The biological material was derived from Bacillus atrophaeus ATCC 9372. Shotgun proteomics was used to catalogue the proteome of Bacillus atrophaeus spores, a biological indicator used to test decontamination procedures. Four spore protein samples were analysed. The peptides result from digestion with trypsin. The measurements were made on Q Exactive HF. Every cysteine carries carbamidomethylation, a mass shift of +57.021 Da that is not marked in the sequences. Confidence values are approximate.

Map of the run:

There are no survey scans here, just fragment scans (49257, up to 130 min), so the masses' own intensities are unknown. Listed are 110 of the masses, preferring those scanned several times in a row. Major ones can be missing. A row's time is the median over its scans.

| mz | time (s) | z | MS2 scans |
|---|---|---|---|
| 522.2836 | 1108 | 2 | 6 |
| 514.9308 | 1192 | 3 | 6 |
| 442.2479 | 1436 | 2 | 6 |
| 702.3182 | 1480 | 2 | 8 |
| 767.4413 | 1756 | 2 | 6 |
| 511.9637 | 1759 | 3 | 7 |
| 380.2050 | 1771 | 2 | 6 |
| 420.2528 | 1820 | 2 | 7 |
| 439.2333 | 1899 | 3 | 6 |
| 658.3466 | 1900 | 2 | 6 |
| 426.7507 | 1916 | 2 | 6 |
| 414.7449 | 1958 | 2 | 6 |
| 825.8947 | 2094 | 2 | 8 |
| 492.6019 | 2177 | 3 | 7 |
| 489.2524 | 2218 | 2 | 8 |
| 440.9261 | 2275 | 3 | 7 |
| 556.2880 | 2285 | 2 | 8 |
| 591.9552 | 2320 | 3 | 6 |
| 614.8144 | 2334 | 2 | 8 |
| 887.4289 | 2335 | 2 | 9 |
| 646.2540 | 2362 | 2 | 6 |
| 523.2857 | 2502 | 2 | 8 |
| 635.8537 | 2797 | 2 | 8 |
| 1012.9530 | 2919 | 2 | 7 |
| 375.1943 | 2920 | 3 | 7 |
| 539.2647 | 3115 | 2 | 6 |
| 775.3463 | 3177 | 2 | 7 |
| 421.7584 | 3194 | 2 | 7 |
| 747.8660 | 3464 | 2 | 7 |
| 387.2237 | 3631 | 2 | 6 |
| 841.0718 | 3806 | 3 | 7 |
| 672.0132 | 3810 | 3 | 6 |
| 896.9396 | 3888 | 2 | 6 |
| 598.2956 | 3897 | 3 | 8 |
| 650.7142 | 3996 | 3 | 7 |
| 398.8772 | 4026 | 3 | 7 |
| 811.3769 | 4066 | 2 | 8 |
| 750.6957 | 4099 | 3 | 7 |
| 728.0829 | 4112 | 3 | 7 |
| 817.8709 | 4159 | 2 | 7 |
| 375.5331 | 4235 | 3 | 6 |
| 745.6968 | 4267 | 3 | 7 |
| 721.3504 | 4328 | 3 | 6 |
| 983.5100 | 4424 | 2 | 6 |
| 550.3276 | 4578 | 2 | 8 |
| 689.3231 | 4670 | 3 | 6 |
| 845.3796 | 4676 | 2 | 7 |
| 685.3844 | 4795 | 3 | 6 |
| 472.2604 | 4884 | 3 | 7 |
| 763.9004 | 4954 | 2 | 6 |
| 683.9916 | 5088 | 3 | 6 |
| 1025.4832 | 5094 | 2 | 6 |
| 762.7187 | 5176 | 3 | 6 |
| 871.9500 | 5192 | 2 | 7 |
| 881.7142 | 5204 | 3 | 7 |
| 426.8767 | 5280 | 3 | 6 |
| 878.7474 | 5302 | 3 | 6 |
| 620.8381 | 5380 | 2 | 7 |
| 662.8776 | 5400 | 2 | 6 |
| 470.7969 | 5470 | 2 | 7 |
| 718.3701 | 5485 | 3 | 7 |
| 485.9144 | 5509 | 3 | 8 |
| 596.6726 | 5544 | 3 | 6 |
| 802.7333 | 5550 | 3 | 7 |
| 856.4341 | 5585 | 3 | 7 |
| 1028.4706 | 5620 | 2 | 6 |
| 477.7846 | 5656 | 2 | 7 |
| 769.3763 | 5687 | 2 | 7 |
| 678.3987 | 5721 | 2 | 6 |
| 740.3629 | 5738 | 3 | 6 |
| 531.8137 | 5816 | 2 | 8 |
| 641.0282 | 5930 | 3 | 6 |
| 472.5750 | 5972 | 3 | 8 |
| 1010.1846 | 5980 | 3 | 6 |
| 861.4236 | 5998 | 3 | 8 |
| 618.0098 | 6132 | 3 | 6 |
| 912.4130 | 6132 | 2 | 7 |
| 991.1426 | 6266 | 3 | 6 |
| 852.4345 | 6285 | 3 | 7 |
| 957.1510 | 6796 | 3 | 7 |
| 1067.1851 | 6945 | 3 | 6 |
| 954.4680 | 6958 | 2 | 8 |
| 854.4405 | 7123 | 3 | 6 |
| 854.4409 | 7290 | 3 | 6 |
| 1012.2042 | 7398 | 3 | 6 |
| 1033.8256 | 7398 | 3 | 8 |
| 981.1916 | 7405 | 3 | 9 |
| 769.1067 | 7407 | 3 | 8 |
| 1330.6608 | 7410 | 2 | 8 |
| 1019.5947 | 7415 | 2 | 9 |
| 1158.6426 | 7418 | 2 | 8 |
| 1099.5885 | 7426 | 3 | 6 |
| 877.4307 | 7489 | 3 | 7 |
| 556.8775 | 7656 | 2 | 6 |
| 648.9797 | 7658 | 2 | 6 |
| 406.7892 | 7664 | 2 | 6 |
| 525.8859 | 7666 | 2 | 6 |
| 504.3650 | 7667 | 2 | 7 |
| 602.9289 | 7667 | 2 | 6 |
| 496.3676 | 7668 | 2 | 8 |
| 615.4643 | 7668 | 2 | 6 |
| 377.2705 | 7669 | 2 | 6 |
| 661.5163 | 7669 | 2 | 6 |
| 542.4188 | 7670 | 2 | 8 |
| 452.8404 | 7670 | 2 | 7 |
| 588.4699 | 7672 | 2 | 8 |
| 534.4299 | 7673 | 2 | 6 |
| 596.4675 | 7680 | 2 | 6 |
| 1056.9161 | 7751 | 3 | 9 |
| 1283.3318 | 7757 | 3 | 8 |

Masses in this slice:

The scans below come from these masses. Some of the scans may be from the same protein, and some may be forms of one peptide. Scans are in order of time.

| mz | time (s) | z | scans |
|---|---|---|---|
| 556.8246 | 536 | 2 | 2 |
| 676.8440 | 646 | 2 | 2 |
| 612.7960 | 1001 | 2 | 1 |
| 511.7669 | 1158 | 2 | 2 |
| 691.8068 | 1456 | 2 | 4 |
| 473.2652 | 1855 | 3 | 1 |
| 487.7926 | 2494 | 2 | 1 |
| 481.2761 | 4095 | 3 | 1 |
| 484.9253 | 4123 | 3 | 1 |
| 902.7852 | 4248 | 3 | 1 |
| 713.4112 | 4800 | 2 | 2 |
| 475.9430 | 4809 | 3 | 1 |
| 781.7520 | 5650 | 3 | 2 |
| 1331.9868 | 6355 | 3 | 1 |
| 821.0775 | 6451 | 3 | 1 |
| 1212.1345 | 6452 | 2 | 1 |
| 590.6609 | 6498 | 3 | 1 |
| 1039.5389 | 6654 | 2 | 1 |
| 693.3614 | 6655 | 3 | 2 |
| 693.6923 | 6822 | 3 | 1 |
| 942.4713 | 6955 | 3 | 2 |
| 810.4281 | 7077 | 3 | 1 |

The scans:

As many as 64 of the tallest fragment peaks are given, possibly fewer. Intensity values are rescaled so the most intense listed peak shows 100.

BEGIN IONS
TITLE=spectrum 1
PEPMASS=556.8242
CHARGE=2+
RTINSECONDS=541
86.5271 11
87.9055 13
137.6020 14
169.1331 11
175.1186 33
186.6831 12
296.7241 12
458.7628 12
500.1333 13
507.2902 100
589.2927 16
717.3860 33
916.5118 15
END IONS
Fragment matches:
175.1186  y1 +R
589.2927  y5
717.3860  y6 +K
916.5118  y8 +AK
458.7628  y8^2+
507.2902  y9^2+ +P
169.1331  a2
Likeliest peptide: VPAKKEDAVR
P(correct): 99%
Source protein: 2-oxoglutarate dehydrogenase E1 component (sucA, A0ABM5LXN8)

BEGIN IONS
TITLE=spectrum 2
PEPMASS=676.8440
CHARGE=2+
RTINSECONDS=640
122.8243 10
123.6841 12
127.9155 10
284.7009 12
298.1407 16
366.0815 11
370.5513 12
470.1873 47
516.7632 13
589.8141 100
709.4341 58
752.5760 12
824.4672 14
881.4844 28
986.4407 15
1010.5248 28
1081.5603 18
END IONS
Fragment matches:
709.4341  y6
824.4672  y7 +D
881.4844  y8 +G
1010.5248  y9 +E
1081.5603  y10 +A
589.8141  y11^2+ +P
298.1407  internal-PAE
470.1873  internal-PAEGD
Likeliest peptide: SSPAEGDPTVHKK
P(correct): 99%
Source protein: 2-oxoglutarate dehydrogenase E1 component (sucA, A0ABM5LXN8)

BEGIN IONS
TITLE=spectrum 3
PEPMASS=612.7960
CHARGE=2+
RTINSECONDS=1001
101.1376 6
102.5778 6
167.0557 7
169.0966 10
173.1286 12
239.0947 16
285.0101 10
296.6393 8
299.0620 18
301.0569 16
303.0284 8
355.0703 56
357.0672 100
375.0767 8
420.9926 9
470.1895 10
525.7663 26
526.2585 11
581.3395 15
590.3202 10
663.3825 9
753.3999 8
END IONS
Against scan 2, the neutral mass is about 128.10 Da lighter. Shifted by that mass, divided by the ion's charge: scan 2's y6 to 581.3395 (y5 here), y8 to 753.3999 (y7 here), y11^2+ to 525.7663 (y10^2+ here).
Fragment matches:
581.3395  y5
753.3999  y7 +GD
525.7663  y10^2+ +PAE
Likeliest peptide: SSPAEGDPTVHK
P(correct): 90%
Source protein: 2-oxoglutarate dehydrogenase E1 component (sucA, A0ABM5LXN8)

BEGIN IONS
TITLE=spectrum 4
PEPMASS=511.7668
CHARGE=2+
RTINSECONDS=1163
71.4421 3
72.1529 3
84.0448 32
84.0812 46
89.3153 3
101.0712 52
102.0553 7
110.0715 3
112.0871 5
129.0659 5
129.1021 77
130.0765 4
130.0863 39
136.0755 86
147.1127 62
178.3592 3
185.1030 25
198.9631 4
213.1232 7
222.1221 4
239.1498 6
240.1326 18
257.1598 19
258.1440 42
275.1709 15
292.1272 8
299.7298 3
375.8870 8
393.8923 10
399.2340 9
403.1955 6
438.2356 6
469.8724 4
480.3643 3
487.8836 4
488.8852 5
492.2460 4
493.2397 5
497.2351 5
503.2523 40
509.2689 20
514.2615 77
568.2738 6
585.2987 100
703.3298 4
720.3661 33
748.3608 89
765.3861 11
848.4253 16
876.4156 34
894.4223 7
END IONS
Fragment matches:
147.1127  y1 +K
275.1709  y2 +Q
438.2356  y3 +Y
509.2689  y4 +A
399.2340  b3 +RIE
514.2615  b4 +D
585.2987  b5 +A
748.3608  b6 +Y
876.4156  b7 +Q
129.1021  y1-H2O
130.0863  y1-NH3
257.1598  y2-H2O
258.1440  y2-NH3
492.2460  y4-NH3
497.2351  b4-NH3
568.2738  b5-NH3
720.3661  a6
848.4253  a7
503.2523  precursor-NH3^2+
292.1272  internal-YQ
84.0448  E-H2O immonium
84.0812  K-NH3 immonium
101.0712  Q immonium
102.0553  E immonium
112.0871  R-NH3 immonium
136.0755  Y immonium
Likeliest peptide: RIEDAYQK
P(correct): 99%
Source protein: 2-oxoglutarate dehydrogenase E1 component (sucA, A0ABM5LXN8)

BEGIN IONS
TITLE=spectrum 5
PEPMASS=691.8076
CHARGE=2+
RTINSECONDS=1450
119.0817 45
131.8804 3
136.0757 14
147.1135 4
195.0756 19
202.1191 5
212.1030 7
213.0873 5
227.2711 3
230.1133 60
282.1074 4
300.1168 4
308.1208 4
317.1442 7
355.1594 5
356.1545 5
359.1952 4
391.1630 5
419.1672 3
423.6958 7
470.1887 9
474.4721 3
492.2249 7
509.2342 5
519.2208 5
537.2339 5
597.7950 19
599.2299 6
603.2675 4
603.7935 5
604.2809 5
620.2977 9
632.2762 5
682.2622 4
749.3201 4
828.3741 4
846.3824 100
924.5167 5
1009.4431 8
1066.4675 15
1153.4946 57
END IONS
Fragment matches:
147.1135  y1 +K
492.2249  y4 +DET
620.2977  y5 +Q
749.3201  y6 +E
846.3824  y7 +P
423.6958  y7^2+
1009.4431  y8 +Y
1066.4675  y9 +G
1153.4946  y10 +S
230.1133  b2 +TQ
317.1442  b3 +S
537.2339  b5 +GY
359.1952  y3-H2O
603.2675  y5-NH3
828.3741  y7-H2O
632.2762  y11-H2O^2+
212.1030  b2-H2O
213.0873  b2-NH3
300.1168  b3-NH3
356.1545  b4-H2O
519.2208  b5-H2O
202.1191  a2
509.2342  a5
308.1208  internal-SGY
355.1594  internal-PEQ
470.1887  internal-PEQD
599.2299  internal-PEQDE
136.0757  Y immonium
Likeliest peptide: TQSGYPEQDETK
P(correct): 99%
Source protein: 2-oxoglutarate dehydrogenase E1 component (sucA, A0ABM5LXN8)

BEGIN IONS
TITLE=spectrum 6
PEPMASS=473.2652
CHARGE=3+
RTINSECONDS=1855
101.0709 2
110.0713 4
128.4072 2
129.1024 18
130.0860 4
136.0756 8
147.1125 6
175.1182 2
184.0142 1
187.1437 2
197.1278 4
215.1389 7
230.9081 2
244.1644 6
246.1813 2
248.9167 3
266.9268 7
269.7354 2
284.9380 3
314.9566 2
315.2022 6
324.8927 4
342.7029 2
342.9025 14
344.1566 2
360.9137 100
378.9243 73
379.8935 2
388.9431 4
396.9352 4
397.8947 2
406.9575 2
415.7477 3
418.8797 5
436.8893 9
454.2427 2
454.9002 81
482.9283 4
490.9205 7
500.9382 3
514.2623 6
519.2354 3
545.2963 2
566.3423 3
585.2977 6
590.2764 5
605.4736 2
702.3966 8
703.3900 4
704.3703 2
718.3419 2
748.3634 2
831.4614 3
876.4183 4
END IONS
Compared with scan 4, this peptide measures about 395.25 Da heavier. The peaks in common include that scan's b4, b5, b6, b7 and y1.
Fragment matches:
147.1125  y1 +K
315.2022  y3 +PA
514.2623  b4
585.2977  b5 +A
748.3634  b6 +Y
876.4183  b7 +Q
129.1024  y1-H2O
130.0860  y1-NH3
101.0709  Q immonium
136.0756  Y immonium
Likeliest peptide: RIEDAYQKVPAK
P(correct): 90%
Source protein: 2-oxoglutarate dehydrogenase E1 component (sucA, A0ABM5LXN8)

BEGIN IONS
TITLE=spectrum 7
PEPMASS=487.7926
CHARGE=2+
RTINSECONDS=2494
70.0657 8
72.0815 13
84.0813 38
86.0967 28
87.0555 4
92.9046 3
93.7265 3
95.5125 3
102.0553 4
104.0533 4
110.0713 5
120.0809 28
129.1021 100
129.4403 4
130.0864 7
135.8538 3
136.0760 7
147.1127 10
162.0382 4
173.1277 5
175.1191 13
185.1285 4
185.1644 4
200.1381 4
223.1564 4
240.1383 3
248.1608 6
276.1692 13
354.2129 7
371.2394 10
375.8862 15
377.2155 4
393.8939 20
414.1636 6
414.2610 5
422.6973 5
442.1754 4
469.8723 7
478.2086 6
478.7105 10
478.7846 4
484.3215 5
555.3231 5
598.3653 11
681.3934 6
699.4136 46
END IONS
Fragment matches:
175.1191  y1 +R
371.2394  y3 +PV
484.3215  y4 +L
598.3653  y5 +N
699.4136  y6 +T
414.2610  y7^2+ +K
276.1692  b2 +FK
377.2155  b3 +T
354.2129  y3-NH3
681.3934  y6-H2O
478.7846  precursor-H2O^2+
70.0657  P immonium
72.0815  V immonium
84.0813  K-NH3 immonium
86.0967  L/I immonium
87.0555  N immonium
120.0809  F immonium
Likeliest peptide: FKTNLPVR
P(correct): 99%
Source protein: YmdB (BATR1942_06285, A0ABM5LWH5)

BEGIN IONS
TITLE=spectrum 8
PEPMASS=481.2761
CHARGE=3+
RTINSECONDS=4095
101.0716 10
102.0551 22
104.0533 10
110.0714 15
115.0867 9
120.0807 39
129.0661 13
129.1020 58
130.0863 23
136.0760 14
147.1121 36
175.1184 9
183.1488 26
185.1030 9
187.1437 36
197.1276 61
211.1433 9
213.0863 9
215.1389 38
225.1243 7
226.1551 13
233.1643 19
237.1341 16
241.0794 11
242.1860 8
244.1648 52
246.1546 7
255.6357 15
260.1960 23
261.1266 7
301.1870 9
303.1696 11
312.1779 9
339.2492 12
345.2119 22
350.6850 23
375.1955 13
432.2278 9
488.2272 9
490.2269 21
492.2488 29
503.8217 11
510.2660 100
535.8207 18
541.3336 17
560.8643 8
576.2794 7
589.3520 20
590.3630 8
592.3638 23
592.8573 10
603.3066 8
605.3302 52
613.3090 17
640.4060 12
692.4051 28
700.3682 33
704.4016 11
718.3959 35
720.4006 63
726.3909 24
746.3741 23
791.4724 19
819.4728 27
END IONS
Fragment matches:
147.1121  y1 +K
244.1648  y2 +P
345.2119  y3 +T
492.2488  y4 +M(+15.99)
605.3302  y5 +I
303.1696  y5^2+
704.4016  y6 +V
535.8207  y9^2+ +RPL
592.3638  y10^2+ +I
129.1020  y1-H2O
130.0863  y1-NH3
226.1551  y2-H2O
541.3336  y5-CH4SO
503.8217  y9-CH4SO^2+
241.0794  b2-H2O
510.2660  b4-H2O
255.6357  b4-H2O^2+
720.4006  b6-H2O
819.4728  b7-H2O
102.0551  a1
104.0533  M immonium
Likeliest peptide: EEIRPLVIM(+15.99)TPK
P(correct): 99%
Source protein: 2-oxoglutarate dehydrogenase E1 component (sucA, A0ABM5LXN8)

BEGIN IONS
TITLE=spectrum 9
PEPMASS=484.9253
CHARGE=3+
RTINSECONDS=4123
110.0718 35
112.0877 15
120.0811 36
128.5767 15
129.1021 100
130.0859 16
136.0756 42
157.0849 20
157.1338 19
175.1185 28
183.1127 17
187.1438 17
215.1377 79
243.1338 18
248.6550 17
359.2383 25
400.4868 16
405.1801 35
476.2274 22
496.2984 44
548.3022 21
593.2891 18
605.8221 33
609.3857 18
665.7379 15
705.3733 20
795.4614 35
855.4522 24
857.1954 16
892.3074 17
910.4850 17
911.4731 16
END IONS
Fragment matches:
175.1185  y1 +R
359.2383  y3 +IA
496.2984  y4 +H
248.6550  y4^2+
609.3857  y5 +L
795.4614  y6 +W
910.4850  y7 +D
548.3022  y9^2+ +GK
605.8221  y10^2+ +D
243.1338  b2 +LE
215.1377  a2
110.0718  H immonium
112.0877  R-NH3 immonium
Likeliest peptide: LEDGKDWLHIAR
P(correct): 99%
Source protein: 2-oxoglutarate dehydrogenase E1 component (sucA, A0ABM5LXN8)

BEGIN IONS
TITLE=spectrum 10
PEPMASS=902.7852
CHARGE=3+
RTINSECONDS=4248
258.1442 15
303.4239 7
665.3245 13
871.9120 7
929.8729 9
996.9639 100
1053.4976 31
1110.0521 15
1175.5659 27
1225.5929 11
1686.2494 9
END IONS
Fragment matches:
996.9639  y18^2+
1053.4976  y19^2+ +L
1110.0521  y20^2+ +L
1175.5659  y21^2+ +M
258.1442  b3 +SGL
Likeliest peptide: SGLVMLLPHGYEGQGPEHSSGRIER
P(correct): 60%
Source protein: 2-oxoglutarate dehydrogenase E1 component (sucA, A0ABM5LXN8), if the peptide is right

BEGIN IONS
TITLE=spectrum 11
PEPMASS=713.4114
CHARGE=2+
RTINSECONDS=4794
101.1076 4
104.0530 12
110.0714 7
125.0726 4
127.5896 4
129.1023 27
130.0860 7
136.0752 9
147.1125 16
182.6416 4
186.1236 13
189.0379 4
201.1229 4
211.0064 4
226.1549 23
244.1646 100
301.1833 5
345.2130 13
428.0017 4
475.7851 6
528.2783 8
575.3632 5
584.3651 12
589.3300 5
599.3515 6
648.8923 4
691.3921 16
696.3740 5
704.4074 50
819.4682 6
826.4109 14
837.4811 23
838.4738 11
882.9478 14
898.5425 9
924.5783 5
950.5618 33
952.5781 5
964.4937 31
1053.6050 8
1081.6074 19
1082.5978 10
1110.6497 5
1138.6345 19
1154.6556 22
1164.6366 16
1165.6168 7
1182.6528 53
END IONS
Relative to scan 8, the neutral mass is about 16.00 Da lighter. The peaks in common include that scan's y1, y2 and y3. Shifted by that mass, divided by the ion's charge: scan 8's y5 to 589.3300, y10^2+ to 584.3651.
Fragment matches:
147.1125  y1 +K
244.1646  y2 +P
345.2130  y3 +T
589.3300  y5 +IM
898.5425  y8 +PLV
584.3651  y10^2+ +IR
648.8923  y11^2+ +E
528.2783  b4
837.4811  b7 +PLV
950.5618  b8 +I
475.7851  b8^2+
1081.6074  b9 +M
1182.6528  b10 +T
129.1023  y1-H2O
130.0860  y1-NH3
226.1549  y2-H2O
575.3632  y10-H2O^2+
819.4682  b7-H2O
1164.6366  b10-H2O
1165.6168  b10-NH3
1053.6050  a9
1154.6556  a10
704.4074  precursor-H2O^2+
101.1076  K immonium
104.0530  M immonium
Likeliest peptide: EEIRPLVIMTPK
P(correct): 99%
Source protein: 2-oxoglutarate dehydrogenase E1 component (sucA, A0ABM5LXN8)

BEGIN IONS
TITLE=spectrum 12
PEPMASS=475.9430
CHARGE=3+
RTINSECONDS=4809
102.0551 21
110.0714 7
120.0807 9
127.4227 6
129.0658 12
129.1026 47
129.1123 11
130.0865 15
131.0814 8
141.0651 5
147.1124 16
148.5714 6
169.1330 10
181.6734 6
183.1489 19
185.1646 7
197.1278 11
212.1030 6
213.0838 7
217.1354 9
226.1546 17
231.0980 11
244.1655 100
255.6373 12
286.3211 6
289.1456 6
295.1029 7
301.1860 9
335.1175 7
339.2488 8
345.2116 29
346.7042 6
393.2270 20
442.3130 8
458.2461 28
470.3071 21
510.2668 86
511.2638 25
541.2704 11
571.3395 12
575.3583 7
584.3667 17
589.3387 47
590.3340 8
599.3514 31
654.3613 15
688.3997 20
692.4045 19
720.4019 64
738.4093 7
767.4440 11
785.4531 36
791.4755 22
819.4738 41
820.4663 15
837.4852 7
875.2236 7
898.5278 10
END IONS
The same neutral mass as scan 11, in a different charge state and at about the same time. Recurring here: that scan's b7, y1, y2, y3, y5, y8 and y10^2+.
Fragment matches:
147.1124  y1 +K
244.1655  y2 +P
345.2116  y3 +T
589.3387  y5 +IM
688.3997  y6 +V
898.5278  y8 +PL
584.3667  y10^2+ +IR
738.4093  b6
837.4852  b7 +V
129.1026  y1-H2O
130.0865  y1-NH3
226.1546  y2-H2O
458.2461  y4-H2O
575.3583  y10-H2O^2+
510.2668  b4-H2O
255.6373  b4-H2O^2+
720.4019  b6-H2O
819.4738  b7-H2O
820.4663  b7-NH3
102.0551  a1
231.0980  a2
129.1123  R immonium
Likeliest peptide: EEIRPLVIMTPK
P(correct): 99%
Source protein: 2-oxoglutarate dehydrogenase E1 component (sucA, A0ABM5LXN8)

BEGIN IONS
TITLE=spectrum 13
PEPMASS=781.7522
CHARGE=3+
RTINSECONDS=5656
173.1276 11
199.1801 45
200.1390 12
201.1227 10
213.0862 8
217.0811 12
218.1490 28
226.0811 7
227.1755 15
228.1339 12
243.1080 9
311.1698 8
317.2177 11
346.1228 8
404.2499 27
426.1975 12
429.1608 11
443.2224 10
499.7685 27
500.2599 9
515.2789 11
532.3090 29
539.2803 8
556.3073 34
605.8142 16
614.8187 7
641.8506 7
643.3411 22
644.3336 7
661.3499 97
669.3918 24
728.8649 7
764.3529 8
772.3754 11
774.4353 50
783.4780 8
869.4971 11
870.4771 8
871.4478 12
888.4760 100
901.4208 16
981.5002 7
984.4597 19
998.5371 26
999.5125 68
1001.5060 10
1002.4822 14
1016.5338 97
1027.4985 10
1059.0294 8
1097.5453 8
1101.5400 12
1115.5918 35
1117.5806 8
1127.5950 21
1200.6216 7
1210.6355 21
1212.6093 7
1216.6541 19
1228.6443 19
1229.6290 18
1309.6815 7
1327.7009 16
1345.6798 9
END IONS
Fragment matches:
218.1490  y2 +AK
317.2177  y3 +V
404.2499  y4 +S
532.3090  y5 +Q
661.3499  y6 +E
774.4353  y7 +I
888.4760  y8 +N
1016.5338  y9 +Q
1115.5918  y10 +V
1216.6541  y11 +T
1345.6798  y12 +E
1059.0294  y19^2+
227.1755  b2 +LI
669.3918  b6
869.4971  b8 +IS
998.5371  b9 +E
1127.5950  b10 +E
1228.6443  b11 +T
614.8187  b11^2+
1327.7009  b12 +V
200.1390  y2-H2O
201.1227  y2-NH3
515.2789  y5-NH3
643.3411  y6-H2O
644.3336  y6-NH3
870.4771  y8-H2O
871.4478  y8-NH3
999.5125  y9-NH3
499.7685  y9-H2O^2+
500.2599  y9-NH3^2+
728.8649  y13-H2O^2+
772.3754  y14-H2O^2+
1210.6355  b11-H2O
605.8142  b11-H2O^2+
1309.6815  b12-H2O
199.1801  a2
217.0811  internal-SE
228.1339  internal-VQ
243.1080  internal-QN
346.1228  internal-SEE
443.2224  internal-KEGQ
Likeliest peptide: LIKEGQISEETVQNIEQSVAK
P(correct): 99%
Source protein: 2-oxoglutarate dehydrogenase E1 component (sucA, A0ABM5LXN8)

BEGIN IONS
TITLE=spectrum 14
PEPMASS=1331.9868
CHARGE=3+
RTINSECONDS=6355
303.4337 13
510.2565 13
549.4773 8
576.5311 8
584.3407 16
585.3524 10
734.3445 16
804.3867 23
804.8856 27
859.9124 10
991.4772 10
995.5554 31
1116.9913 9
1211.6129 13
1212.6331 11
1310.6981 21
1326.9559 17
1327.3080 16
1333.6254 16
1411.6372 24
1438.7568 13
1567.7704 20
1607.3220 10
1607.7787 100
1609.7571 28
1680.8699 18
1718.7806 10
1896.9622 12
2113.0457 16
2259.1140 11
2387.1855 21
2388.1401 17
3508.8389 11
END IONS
Fragment matches:
510.2565  y4
734.3445  y6 +SH
991.4772  y9 +SGL
1411.6372  y12 +YEQ
1607.7787  y14 +PV
804.3867  y14^2+
584.3407  b5
995.5554  b9
1211.6129  b11 +SE
1310.6981  b12 +V
1438.7568  b13 +Q
1567.7704  b14 +E
1680.8699  b15 +L
1896.9622  b17 +SE
2259.1140  b20 +SQF
2387.1855  b21 +Q
1718.7806  y15-NH3
859.9124  y15-NH3^2+
1333.6254  y23-H2O^2+
804.8856  y14^2+ 13C
Likeliest peptide: SLLRNPNTVSEVQELSESQFQPVYEQSGLSHAYEK
P(correct): 90%
Source protein: 2-oxoglutarate dehydrogenase E1 component (sucA, A0ABM5LXN8)

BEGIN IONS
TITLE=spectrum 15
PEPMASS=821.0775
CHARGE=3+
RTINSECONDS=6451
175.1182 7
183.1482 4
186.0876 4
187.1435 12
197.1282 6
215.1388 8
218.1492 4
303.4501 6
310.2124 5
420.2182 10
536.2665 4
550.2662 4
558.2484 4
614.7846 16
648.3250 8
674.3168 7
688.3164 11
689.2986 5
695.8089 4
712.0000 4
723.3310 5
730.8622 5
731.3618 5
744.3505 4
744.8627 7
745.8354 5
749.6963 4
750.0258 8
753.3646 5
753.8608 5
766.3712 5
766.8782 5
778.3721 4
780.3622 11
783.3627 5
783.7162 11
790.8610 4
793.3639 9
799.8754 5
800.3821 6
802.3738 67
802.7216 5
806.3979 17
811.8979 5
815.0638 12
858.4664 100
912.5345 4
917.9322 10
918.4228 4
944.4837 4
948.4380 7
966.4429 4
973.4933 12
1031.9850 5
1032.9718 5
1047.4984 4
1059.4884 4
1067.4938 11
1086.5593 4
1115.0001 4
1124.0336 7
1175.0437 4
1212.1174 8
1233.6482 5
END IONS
Fragment matches:
175.1182  y1 +R
420.2182  y4 +GST
648.3250  y6 +VE
858.4664  y8 +PI
973.4933  y9 +D
1086.5593  y10 +I
1233.6482  y11 +F
917.9322  y16^2+
1031.9850  y18^2+ +NN
1067.4938  y19^2+ +A
712.0000  y19^3+
1124.0336  y20^2+ +L
749.6963  y20^3+
215.1388  b2 +IT
614.7846  b11^2+
688.3164  b12^2+ +F
744.8627  b13^2+ +I
802.3738  b14^2+ +D
966.4429  y17-NH3^2+
197.1282  b2-H2O
310.2124  b3-H2O
793.3639  b14-H2O^2+
187.1435  a2
815.0638  precursor-H2O^3+
186.0876  internal-AN
750.0258  y20^3+ 13C
Likeliest peptide: ITLANNPSHLEFIDPIVEGSTR and a potassium ion in place of a proton (+37.956 Da), position not fixed by the fragments
P(correct): 90%
Source protein: 2-oxoglutarate dehydrogenase E1 component (sucA, A0ABM5LXN8)

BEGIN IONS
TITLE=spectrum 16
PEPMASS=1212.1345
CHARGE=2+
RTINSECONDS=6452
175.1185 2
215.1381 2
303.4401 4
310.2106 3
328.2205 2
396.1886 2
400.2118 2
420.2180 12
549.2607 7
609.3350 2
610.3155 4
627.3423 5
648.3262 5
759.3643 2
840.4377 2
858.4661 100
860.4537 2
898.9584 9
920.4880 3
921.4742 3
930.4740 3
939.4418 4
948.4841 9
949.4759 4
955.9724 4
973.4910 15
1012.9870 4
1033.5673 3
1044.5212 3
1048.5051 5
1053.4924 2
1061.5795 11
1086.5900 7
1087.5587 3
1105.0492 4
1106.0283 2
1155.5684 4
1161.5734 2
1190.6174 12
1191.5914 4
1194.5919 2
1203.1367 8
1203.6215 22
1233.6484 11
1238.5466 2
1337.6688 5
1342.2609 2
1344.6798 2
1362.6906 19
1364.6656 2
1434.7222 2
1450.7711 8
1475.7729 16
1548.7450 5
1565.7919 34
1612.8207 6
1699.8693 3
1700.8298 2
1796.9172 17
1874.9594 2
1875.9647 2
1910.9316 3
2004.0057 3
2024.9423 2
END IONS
Compared with scan 15, this peptide measures about 37.96 Da lighter. Recurring here: scan 15's b2, y1, y4, y6, y8, y9 and y11. Moved by the same mass, divided by the ion's charge: that scan's y16^2+ to 898.9584, y18^2+ to 1012.9870, y19^2+ to 1048.5051, y20^2+ to 1105.0492.
Fragment matches:
175.1185  y1 +R
420.2180  y4 +GST
549.2607  y5 +E
648.3262  y6 +V
858.4661  y8 +PI
973.4910  y9 +D
1086.5900  y10 +I
1233.6484  y11 +F
1362.6906  y12 +E
1475.7729  y13 +L
1612.8207  y14 +H
1699.8693  y15 +S
1796.9172  y16 +P
898.9584  y16^2+
1910.9316  y17 +N
955.9724  y17^2+
1012.9870  y18^2+ +N
1048.5051  y19^2+ +A
1105.0492  y20^2+ +L
1155.5684  y21^2+ +T
215.1381  b2 +IT
328.2205  b3 +L
627.3423  b6 +ANN
948.4841  b9 +PSH
1061.5795  b10 +L
1190.6174  b11 +E
1337.6688  b12 +F
1450.7711  b13 +I
1565.7919  b14 +D
2004.0057  b18
1344.6798  y12-H2O
310.2106  b3-H2O
609.3350  b6-H2O
610.3155  b6-NH3
930.4740  b9-H2O
1548.7450  b14-NH3
920.4880  a9
1033.5673  a10
1203.1367  precursor-H2O^2+
1203.6215  precursor-NH3^2+
Likeliest peptide: ITLANNPSHLEFIDPIVEGSTR
P(correct): 99%
Source protein: 2-oxoglutarate dehydrogenase E1 component (sucA, A0ABM5LXN8)

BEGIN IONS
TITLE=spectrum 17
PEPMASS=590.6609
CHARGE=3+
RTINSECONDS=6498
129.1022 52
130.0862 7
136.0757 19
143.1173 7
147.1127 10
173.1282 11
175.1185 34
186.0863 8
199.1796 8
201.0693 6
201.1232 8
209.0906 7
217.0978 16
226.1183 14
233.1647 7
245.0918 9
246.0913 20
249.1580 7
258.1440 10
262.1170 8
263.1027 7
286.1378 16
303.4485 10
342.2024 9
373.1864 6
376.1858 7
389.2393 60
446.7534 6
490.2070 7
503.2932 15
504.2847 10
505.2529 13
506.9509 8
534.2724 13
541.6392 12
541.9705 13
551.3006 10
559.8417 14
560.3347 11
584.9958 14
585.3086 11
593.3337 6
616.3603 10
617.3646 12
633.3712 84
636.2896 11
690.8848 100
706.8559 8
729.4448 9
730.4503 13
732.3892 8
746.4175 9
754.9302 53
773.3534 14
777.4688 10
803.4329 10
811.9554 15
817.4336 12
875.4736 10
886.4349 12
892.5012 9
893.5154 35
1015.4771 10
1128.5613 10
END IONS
Fragment matches:
175.1185  y1 +R
551.3006  y4 +GYR
777.4688  y6 +LI
389.2393  y6^2+
892.5012  y7 +D
446.7534  y7^2+
503.2932  y8^2+ +I
559.8417  y9^2+ +L
633.3712  y10^2+ +F
690.8848  y11^2+ +D
754.9302  y12^2+ +K
811.9554  y13^2+ +N
541.6392  y13^3+
262.1170  b2 +FN
534.2724  y4-NH3
875.4736  y7-NH3
746.4175  y12-NH3^2+
803.4329  y13-NH3^2+
245.0918  b2-NH3
373.1864  b3-NH3
263.1027  internal-DF
342.2024  internal-LID
376.1858  internal-DFL
136.0757  Y immonium
541.9705  y13^3+ 13C
Likeliest peptide: FNKDFLIDLIGYRR
P(correct): 99%
Source protein: 2-oxoglutarate dehydrogenase E1 component (sucA, A0ABM5LXN8)
Likely also present: MNIGQVLELHMGMAAR (3+), giving b2 246.0913, y5 505.2529, y6 636.2896, y7 773.3534, y8 886.4349, y9 1015.4771, y10 1128.5613

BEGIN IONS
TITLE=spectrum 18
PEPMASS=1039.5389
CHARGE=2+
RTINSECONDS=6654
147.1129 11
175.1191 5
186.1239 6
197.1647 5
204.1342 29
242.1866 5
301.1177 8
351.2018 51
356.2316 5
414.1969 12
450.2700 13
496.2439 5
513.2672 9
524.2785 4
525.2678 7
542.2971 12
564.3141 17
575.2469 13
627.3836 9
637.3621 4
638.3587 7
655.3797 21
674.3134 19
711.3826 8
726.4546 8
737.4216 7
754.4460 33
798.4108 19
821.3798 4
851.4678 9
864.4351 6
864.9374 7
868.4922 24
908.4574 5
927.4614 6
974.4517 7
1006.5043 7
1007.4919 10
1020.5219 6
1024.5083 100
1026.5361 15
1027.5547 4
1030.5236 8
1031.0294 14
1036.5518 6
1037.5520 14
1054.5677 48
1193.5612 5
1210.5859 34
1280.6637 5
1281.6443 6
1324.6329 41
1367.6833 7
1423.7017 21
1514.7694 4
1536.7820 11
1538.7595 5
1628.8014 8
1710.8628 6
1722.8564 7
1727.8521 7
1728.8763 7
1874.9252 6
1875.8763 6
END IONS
Fragment matches:
147.1129  y1 +K
204.1342  y2 +G
351.2018  y3 +F
450.2700  y4 +V
564.3141  y5 +N
711.3826  y6 +F
798.4108  y7 +S
927.4614  y8 +E
1024.5083  y9 +P
1210.5859  y10 +W
1324.6329  y11 +N
1423.7017  y12 +V
1536.7820  y13 +L
1722.8564  y15 +GE
242.1866  b2 +KL
356.2316  b3 +N
542.2971  b5 +GE
655.3797  b6 +L
754.4460  b7 +V
868.4922  b8 +N
1054.5677  b9 +W
1280.6637  b11 +PE
1367.6833  b12 +S
1514.7694  b13 +F
1628.8014  b14 +N
1727.8521  b15 +V
864.4351  b15^2+
1874.9252  b16 +F
186.1239  y2-H2O
1006.5043  y9-H2O
1007.4919  y9-NH3
1193.5612  y10-NH3
524.2785  b5-H2O
525.2678  b5-NH3
637.3621  b6-H2O
638.3587  b6-NH3
737.4216  b7-NH3
851.4678  b8-NH3
1036.5518  b9-H2O
1037.5520  b9-NH3
1710.8628  b15-NH3
627.3836  a6
726.4546  a7
1030.5236  precursor-H2O^2+
1031.0294  precursor-NH3^2+
414.1969  internal-LNGE
575.2469  internal-PESFN
674.3134  internal-PESFNV
864.9374  b15^2+ 13C
Likeliest peptide: KLNGELVNWPESFNVFGK
P(correct): 99%
Source protein: 2-oxoglutarate dehydrogenase E1 component (sucA, A0ABM5LXN8)

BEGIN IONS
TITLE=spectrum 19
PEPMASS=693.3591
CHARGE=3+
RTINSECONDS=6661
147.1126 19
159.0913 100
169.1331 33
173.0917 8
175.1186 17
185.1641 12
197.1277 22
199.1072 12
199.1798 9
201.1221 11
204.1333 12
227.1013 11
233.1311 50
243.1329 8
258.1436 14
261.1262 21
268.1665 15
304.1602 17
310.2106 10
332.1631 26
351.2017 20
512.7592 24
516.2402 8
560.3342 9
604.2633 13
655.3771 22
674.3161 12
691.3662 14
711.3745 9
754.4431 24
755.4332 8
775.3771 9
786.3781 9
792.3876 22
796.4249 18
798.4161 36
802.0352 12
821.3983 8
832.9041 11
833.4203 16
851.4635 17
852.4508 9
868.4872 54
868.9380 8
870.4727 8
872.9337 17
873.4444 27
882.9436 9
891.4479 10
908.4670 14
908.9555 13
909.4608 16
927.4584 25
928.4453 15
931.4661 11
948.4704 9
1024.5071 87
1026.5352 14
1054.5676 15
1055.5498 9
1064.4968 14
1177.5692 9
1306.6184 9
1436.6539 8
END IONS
Same neutral mass as scan 18, in a different charge state and at about the same time. Shared peaks include that scan's b9, y1, y2, y3, y6, y7, y8 and y9.
Fragment matches:
147.1126  y1 +K
204.1333  y2 +G
351.2017  y3 +F
711.3745  y6 +FNV
798.4161  y7 +S
927.4584  y8 +E
1024.5071  y9 +P
512.7592  y9^2+
833.4203  y14^2+
655.3771  b6
754.4431  b7 +V
868.4872  b8 +N
1054.5676  b9 +W
1306.6184  y11-H2O
851.4635  b8-NH3
199.1072  internal-PE-CO
227.1013  internal-PE
243.1329  internal-EL
674.3161  internal-PESFNV
159.0913  W immonium
Likeliest peptide: KLNGELVNWPESFNVFGK
P(correct): 99%
Source protein: 2-oxoglutarate dehydrogenase E1 component (sucA, A0ABM5LXN8)

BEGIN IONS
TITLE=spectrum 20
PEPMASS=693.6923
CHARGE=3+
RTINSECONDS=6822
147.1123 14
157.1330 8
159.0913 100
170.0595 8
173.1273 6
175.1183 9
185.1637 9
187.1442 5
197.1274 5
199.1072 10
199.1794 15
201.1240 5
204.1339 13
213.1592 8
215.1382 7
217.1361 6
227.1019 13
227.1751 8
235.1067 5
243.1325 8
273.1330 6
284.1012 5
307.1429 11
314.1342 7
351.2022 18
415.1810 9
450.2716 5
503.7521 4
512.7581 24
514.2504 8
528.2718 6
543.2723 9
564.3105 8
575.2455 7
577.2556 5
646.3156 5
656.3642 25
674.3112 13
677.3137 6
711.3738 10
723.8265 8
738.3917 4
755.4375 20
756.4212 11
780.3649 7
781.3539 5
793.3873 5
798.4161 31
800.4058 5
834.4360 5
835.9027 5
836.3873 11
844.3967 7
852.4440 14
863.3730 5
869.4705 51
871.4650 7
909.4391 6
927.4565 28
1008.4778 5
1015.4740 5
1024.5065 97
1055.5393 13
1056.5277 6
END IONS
Compared with scan 18, this peptide measures about 0.99 Da heavier. Shared peaks include scan 18's y2, y3, y4, y5, y6, y7, y8 and y9. Moved by the same mass: that scan's b6 to 656.3642, b7 to 755.4375, b8 to 869.4705, b9 to 1055.5393.
Fragment matches:
147.1123  y1 +K
204.1339  y2 +G
351.2022  y3 +F
450.2716  y4 +V
564.3105  y5 +N
711.3738  y6 +F
798.4161  y7 +S
927.4565  y8 +E
1024.5065  y9 +P
512.7581  y9^2+
543.2723  b5
656.3642  b6 +L
755.4375  b7 +V
869.4705  b8 +N
1055.5393  b9 +W
528.2718  b9^2+
909.4391  y8-H2O
503.7521  y9-H2O^2+
199.1072  b4-NH3^2+
738.3917  b7-NH3
852.4440  b8-NH3
185.1637  internal-LV-CO
213.1592  internal-LV
215.1382  internal-EL-CO
227.1019  internal-PE
235.1067  internal-SF
243.1325  internal-EL
314.1342  internal-PES
415.1810  internal-LN(+0.98)GE
575.2455  internal-PESFN
674.3112  internal-PESFNV
159.0913  W immonium
Likeliest peptide: KLN(+0.98)GELVNWPESFNVFGK
P(correct): 95%
Source protein: 2-oxoglutarate dehydrogenase E1 component (sucA, A0ABM5LXN8)

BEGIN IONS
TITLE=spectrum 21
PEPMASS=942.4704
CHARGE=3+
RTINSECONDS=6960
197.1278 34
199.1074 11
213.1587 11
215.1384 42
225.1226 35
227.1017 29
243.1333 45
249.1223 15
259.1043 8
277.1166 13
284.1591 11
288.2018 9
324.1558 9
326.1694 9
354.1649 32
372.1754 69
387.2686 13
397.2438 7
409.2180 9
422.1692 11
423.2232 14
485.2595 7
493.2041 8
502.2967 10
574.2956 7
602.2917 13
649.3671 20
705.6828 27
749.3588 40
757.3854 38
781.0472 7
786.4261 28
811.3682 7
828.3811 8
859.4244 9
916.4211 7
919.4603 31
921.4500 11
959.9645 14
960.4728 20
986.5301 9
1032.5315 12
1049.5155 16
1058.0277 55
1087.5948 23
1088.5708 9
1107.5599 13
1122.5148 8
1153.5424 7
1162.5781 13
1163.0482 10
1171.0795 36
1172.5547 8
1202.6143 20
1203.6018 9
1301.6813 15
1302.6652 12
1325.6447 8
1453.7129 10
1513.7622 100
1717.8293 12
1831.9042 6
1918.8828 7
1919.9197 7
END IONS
Fragment matches:
288.2018  y2 +LR
387.2686  y3 +V
502.2967  y4 +D
649.3671  y5 +F
786.4261  y6 +H
986.5301  y8 +SI
1087.5948  y9 +T
1202.6143  y10 +D
1301.6813  y11 +V
1513.7622  y13 +PD
757.3854  y13^2+
1717.8293  y15 +GF
859.4244  y15^2+
1831.9042  y16 +N
959.9645  y17^2+ +S
1058.0277  y19^2+ +PV
1171.0795  y21^2+ +PE
243.1333  b2 +EI
372.1754  b3 +E
485.2595  b4 +L
1049.5155  y19-NH3^2+
225.1226  b2-H2O
354.1649  b3-H2O
1153.5424  b21-H2O^2+
215.1384  a2
197.1278  internal-PV
199.1074  internal-PE-CO
213.1587  internal-VL
227.1017  internal-PE
259.1043  internal-SNG
284.1591  internal-PVS
324.1558  internal-PEP
326.1694  internal-EPV
423.2232  internal-PEPV
602.2917  internal-PVSNGF
960.4728  y17^2+ 13C
Likeliest peptide: EIELPEPVSNGFPDVDTSIHFDVLR
P(correct): 99%
Source protein: 2-oxoglutarate dehydrogenase E1 component (sucA, A0ABM5LXN8)

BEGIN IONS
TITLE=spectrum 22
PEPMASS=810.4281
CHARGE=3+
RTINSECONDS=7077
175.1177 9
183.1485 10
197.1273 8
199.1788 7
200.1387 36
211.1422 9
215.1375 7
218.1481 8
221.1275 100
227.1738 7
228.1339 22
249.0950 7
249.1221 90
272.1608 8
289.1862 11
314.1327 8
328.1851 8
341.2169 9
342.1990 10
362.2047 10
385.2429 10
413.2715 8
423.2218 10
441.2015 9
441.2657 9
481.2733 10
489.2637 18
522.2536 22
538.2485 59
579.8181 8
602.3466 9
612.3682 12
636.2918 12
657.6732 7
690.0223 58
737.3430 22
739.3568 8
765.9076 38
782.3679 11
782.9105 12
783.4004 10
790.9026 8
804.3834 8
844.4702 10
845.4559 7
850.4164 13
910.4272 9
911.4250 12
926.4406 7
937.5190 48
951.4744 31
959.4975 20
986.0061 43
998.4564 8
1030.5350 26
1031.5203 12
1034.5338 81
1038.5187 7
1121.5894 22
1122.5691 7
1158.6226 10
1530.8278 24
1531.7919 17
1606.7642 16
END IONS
Fragment matches:
218.1481  y2 +AK
289.1862  y3 +A
489.2637  y5 +AE
602.3466  y6 +I
844.4702  y8 +EL
959.4975  y9 +D
1030.5350  y10 +A
1158.6226  y11 +K
579.8181  y11^2+
765.9076  y14^2+ +PFQ
986.0061  y18^2+
1034.5338  y19^2+ +P
690.0223  y19^3+
249.1221  b2 +TF
362.2047  b3 +L
200.1387  y2-H2O
272.1608  y3-NH3
221.1275  a2
183.1485  internal-LP-CO
199.1788  internal-LI-CO
211.1422  internal-LP
227.1738  internal-LI
423.2218  internal-PPLD
538.2485  internal-PPLDD
Likeliest peptide: TFLPPLDDPFQKADELIAEAAK
P(correct): 99%
Source protein: YmdB (BATR1942_06285, A0ABM5LWH5)

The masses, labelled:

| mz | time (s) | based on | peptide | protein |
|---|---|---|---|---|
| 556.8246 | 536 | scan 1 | VPAKKEDAVR | sucA |
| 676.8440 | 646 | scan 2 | SSPAEGDPTVHKK | sucA |
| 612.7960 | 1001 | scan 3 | SSPAEGDPTVHK | sucA |
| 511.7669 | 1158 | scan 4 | RIEDAYQK | sucA |
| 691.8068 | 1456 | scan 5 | TQSGYPEQDETK | sucA |
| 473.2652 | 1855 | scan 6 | RIEDAYQKVPAK | sucA |
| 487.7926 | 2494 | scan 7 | FKTNLPVR | YmdB (A0ABM5LWH5) |
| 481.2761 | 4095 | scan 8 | EEIRPLVIM(+15.99)TPK | sucA |
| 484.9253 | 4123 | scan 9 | LEDGKDWLHIAR | sucA |
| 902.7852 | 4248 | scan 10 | SGLVMLLPHGYEGQGPEHSSGRIER (uncertain) | sucA, if the peptide is right |
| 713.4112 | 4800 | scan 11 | EEIRPLVIMTPK | sucA |
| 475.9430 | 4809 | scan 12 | EEIRPLVIMTPK | sucA |
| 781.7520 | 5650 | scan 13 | LIKEGQISEETVQNIEQSVAK | sucA |
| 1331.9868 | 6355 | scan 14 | SLLRNPNTVSEVQELSESQFQPVYEQSGLSHAYEK | sucA |
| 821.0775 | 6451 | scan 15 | ITLANNPSHLEFIDPIVEGSTR plus a potassium ion in place of a proton (+37.956 Da), site not determined | sucA |
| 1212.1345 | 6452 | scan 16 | ITLANNPSHLEFIDPIVEGSTR | sucA |
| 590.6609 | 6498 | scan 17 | FNKDFLIDLIGYRR | sucA |
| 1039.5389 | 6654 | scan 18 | KLNGELVNWPESFNVFGK | sucA |
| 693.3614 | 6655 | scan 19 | KLNGELVNWPESFNVFGK | sucA |
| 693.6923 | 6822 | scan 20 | KLN(+0.98)GELVNWPESFNVFGK | sucA |
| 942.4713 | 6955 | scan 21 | EIELPEPVSNGFPDVDTSIHFDVLR | sucA |
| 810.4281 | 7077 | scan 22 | TFLPPLDDPFQKADELIAEAAK | YmdB (A0ABM5LWH5) |

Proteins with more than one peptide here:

- Scans 1, 2, 3, 4, 5, 6, 8, 9, 11, 12, 13, 14, 15, 16, 17, 18, 19, 20 and 21: 14 peptides of 2-oxoglutarate dehydrogenase E1 component (sucA, A0ABM5LXN8). These scans cover residues 315-336, 343-354, 449-462, 496-577, 775-821, 843-854 and 918-930 of its 944 residues. Scan 10 may belong here too.
- Scans 7 and 22: 2 peptides of YmdB (BATR1942_06285, A0ABM5LWH5). These scans cover residues 119-140 and 217-224 of its 264 residues.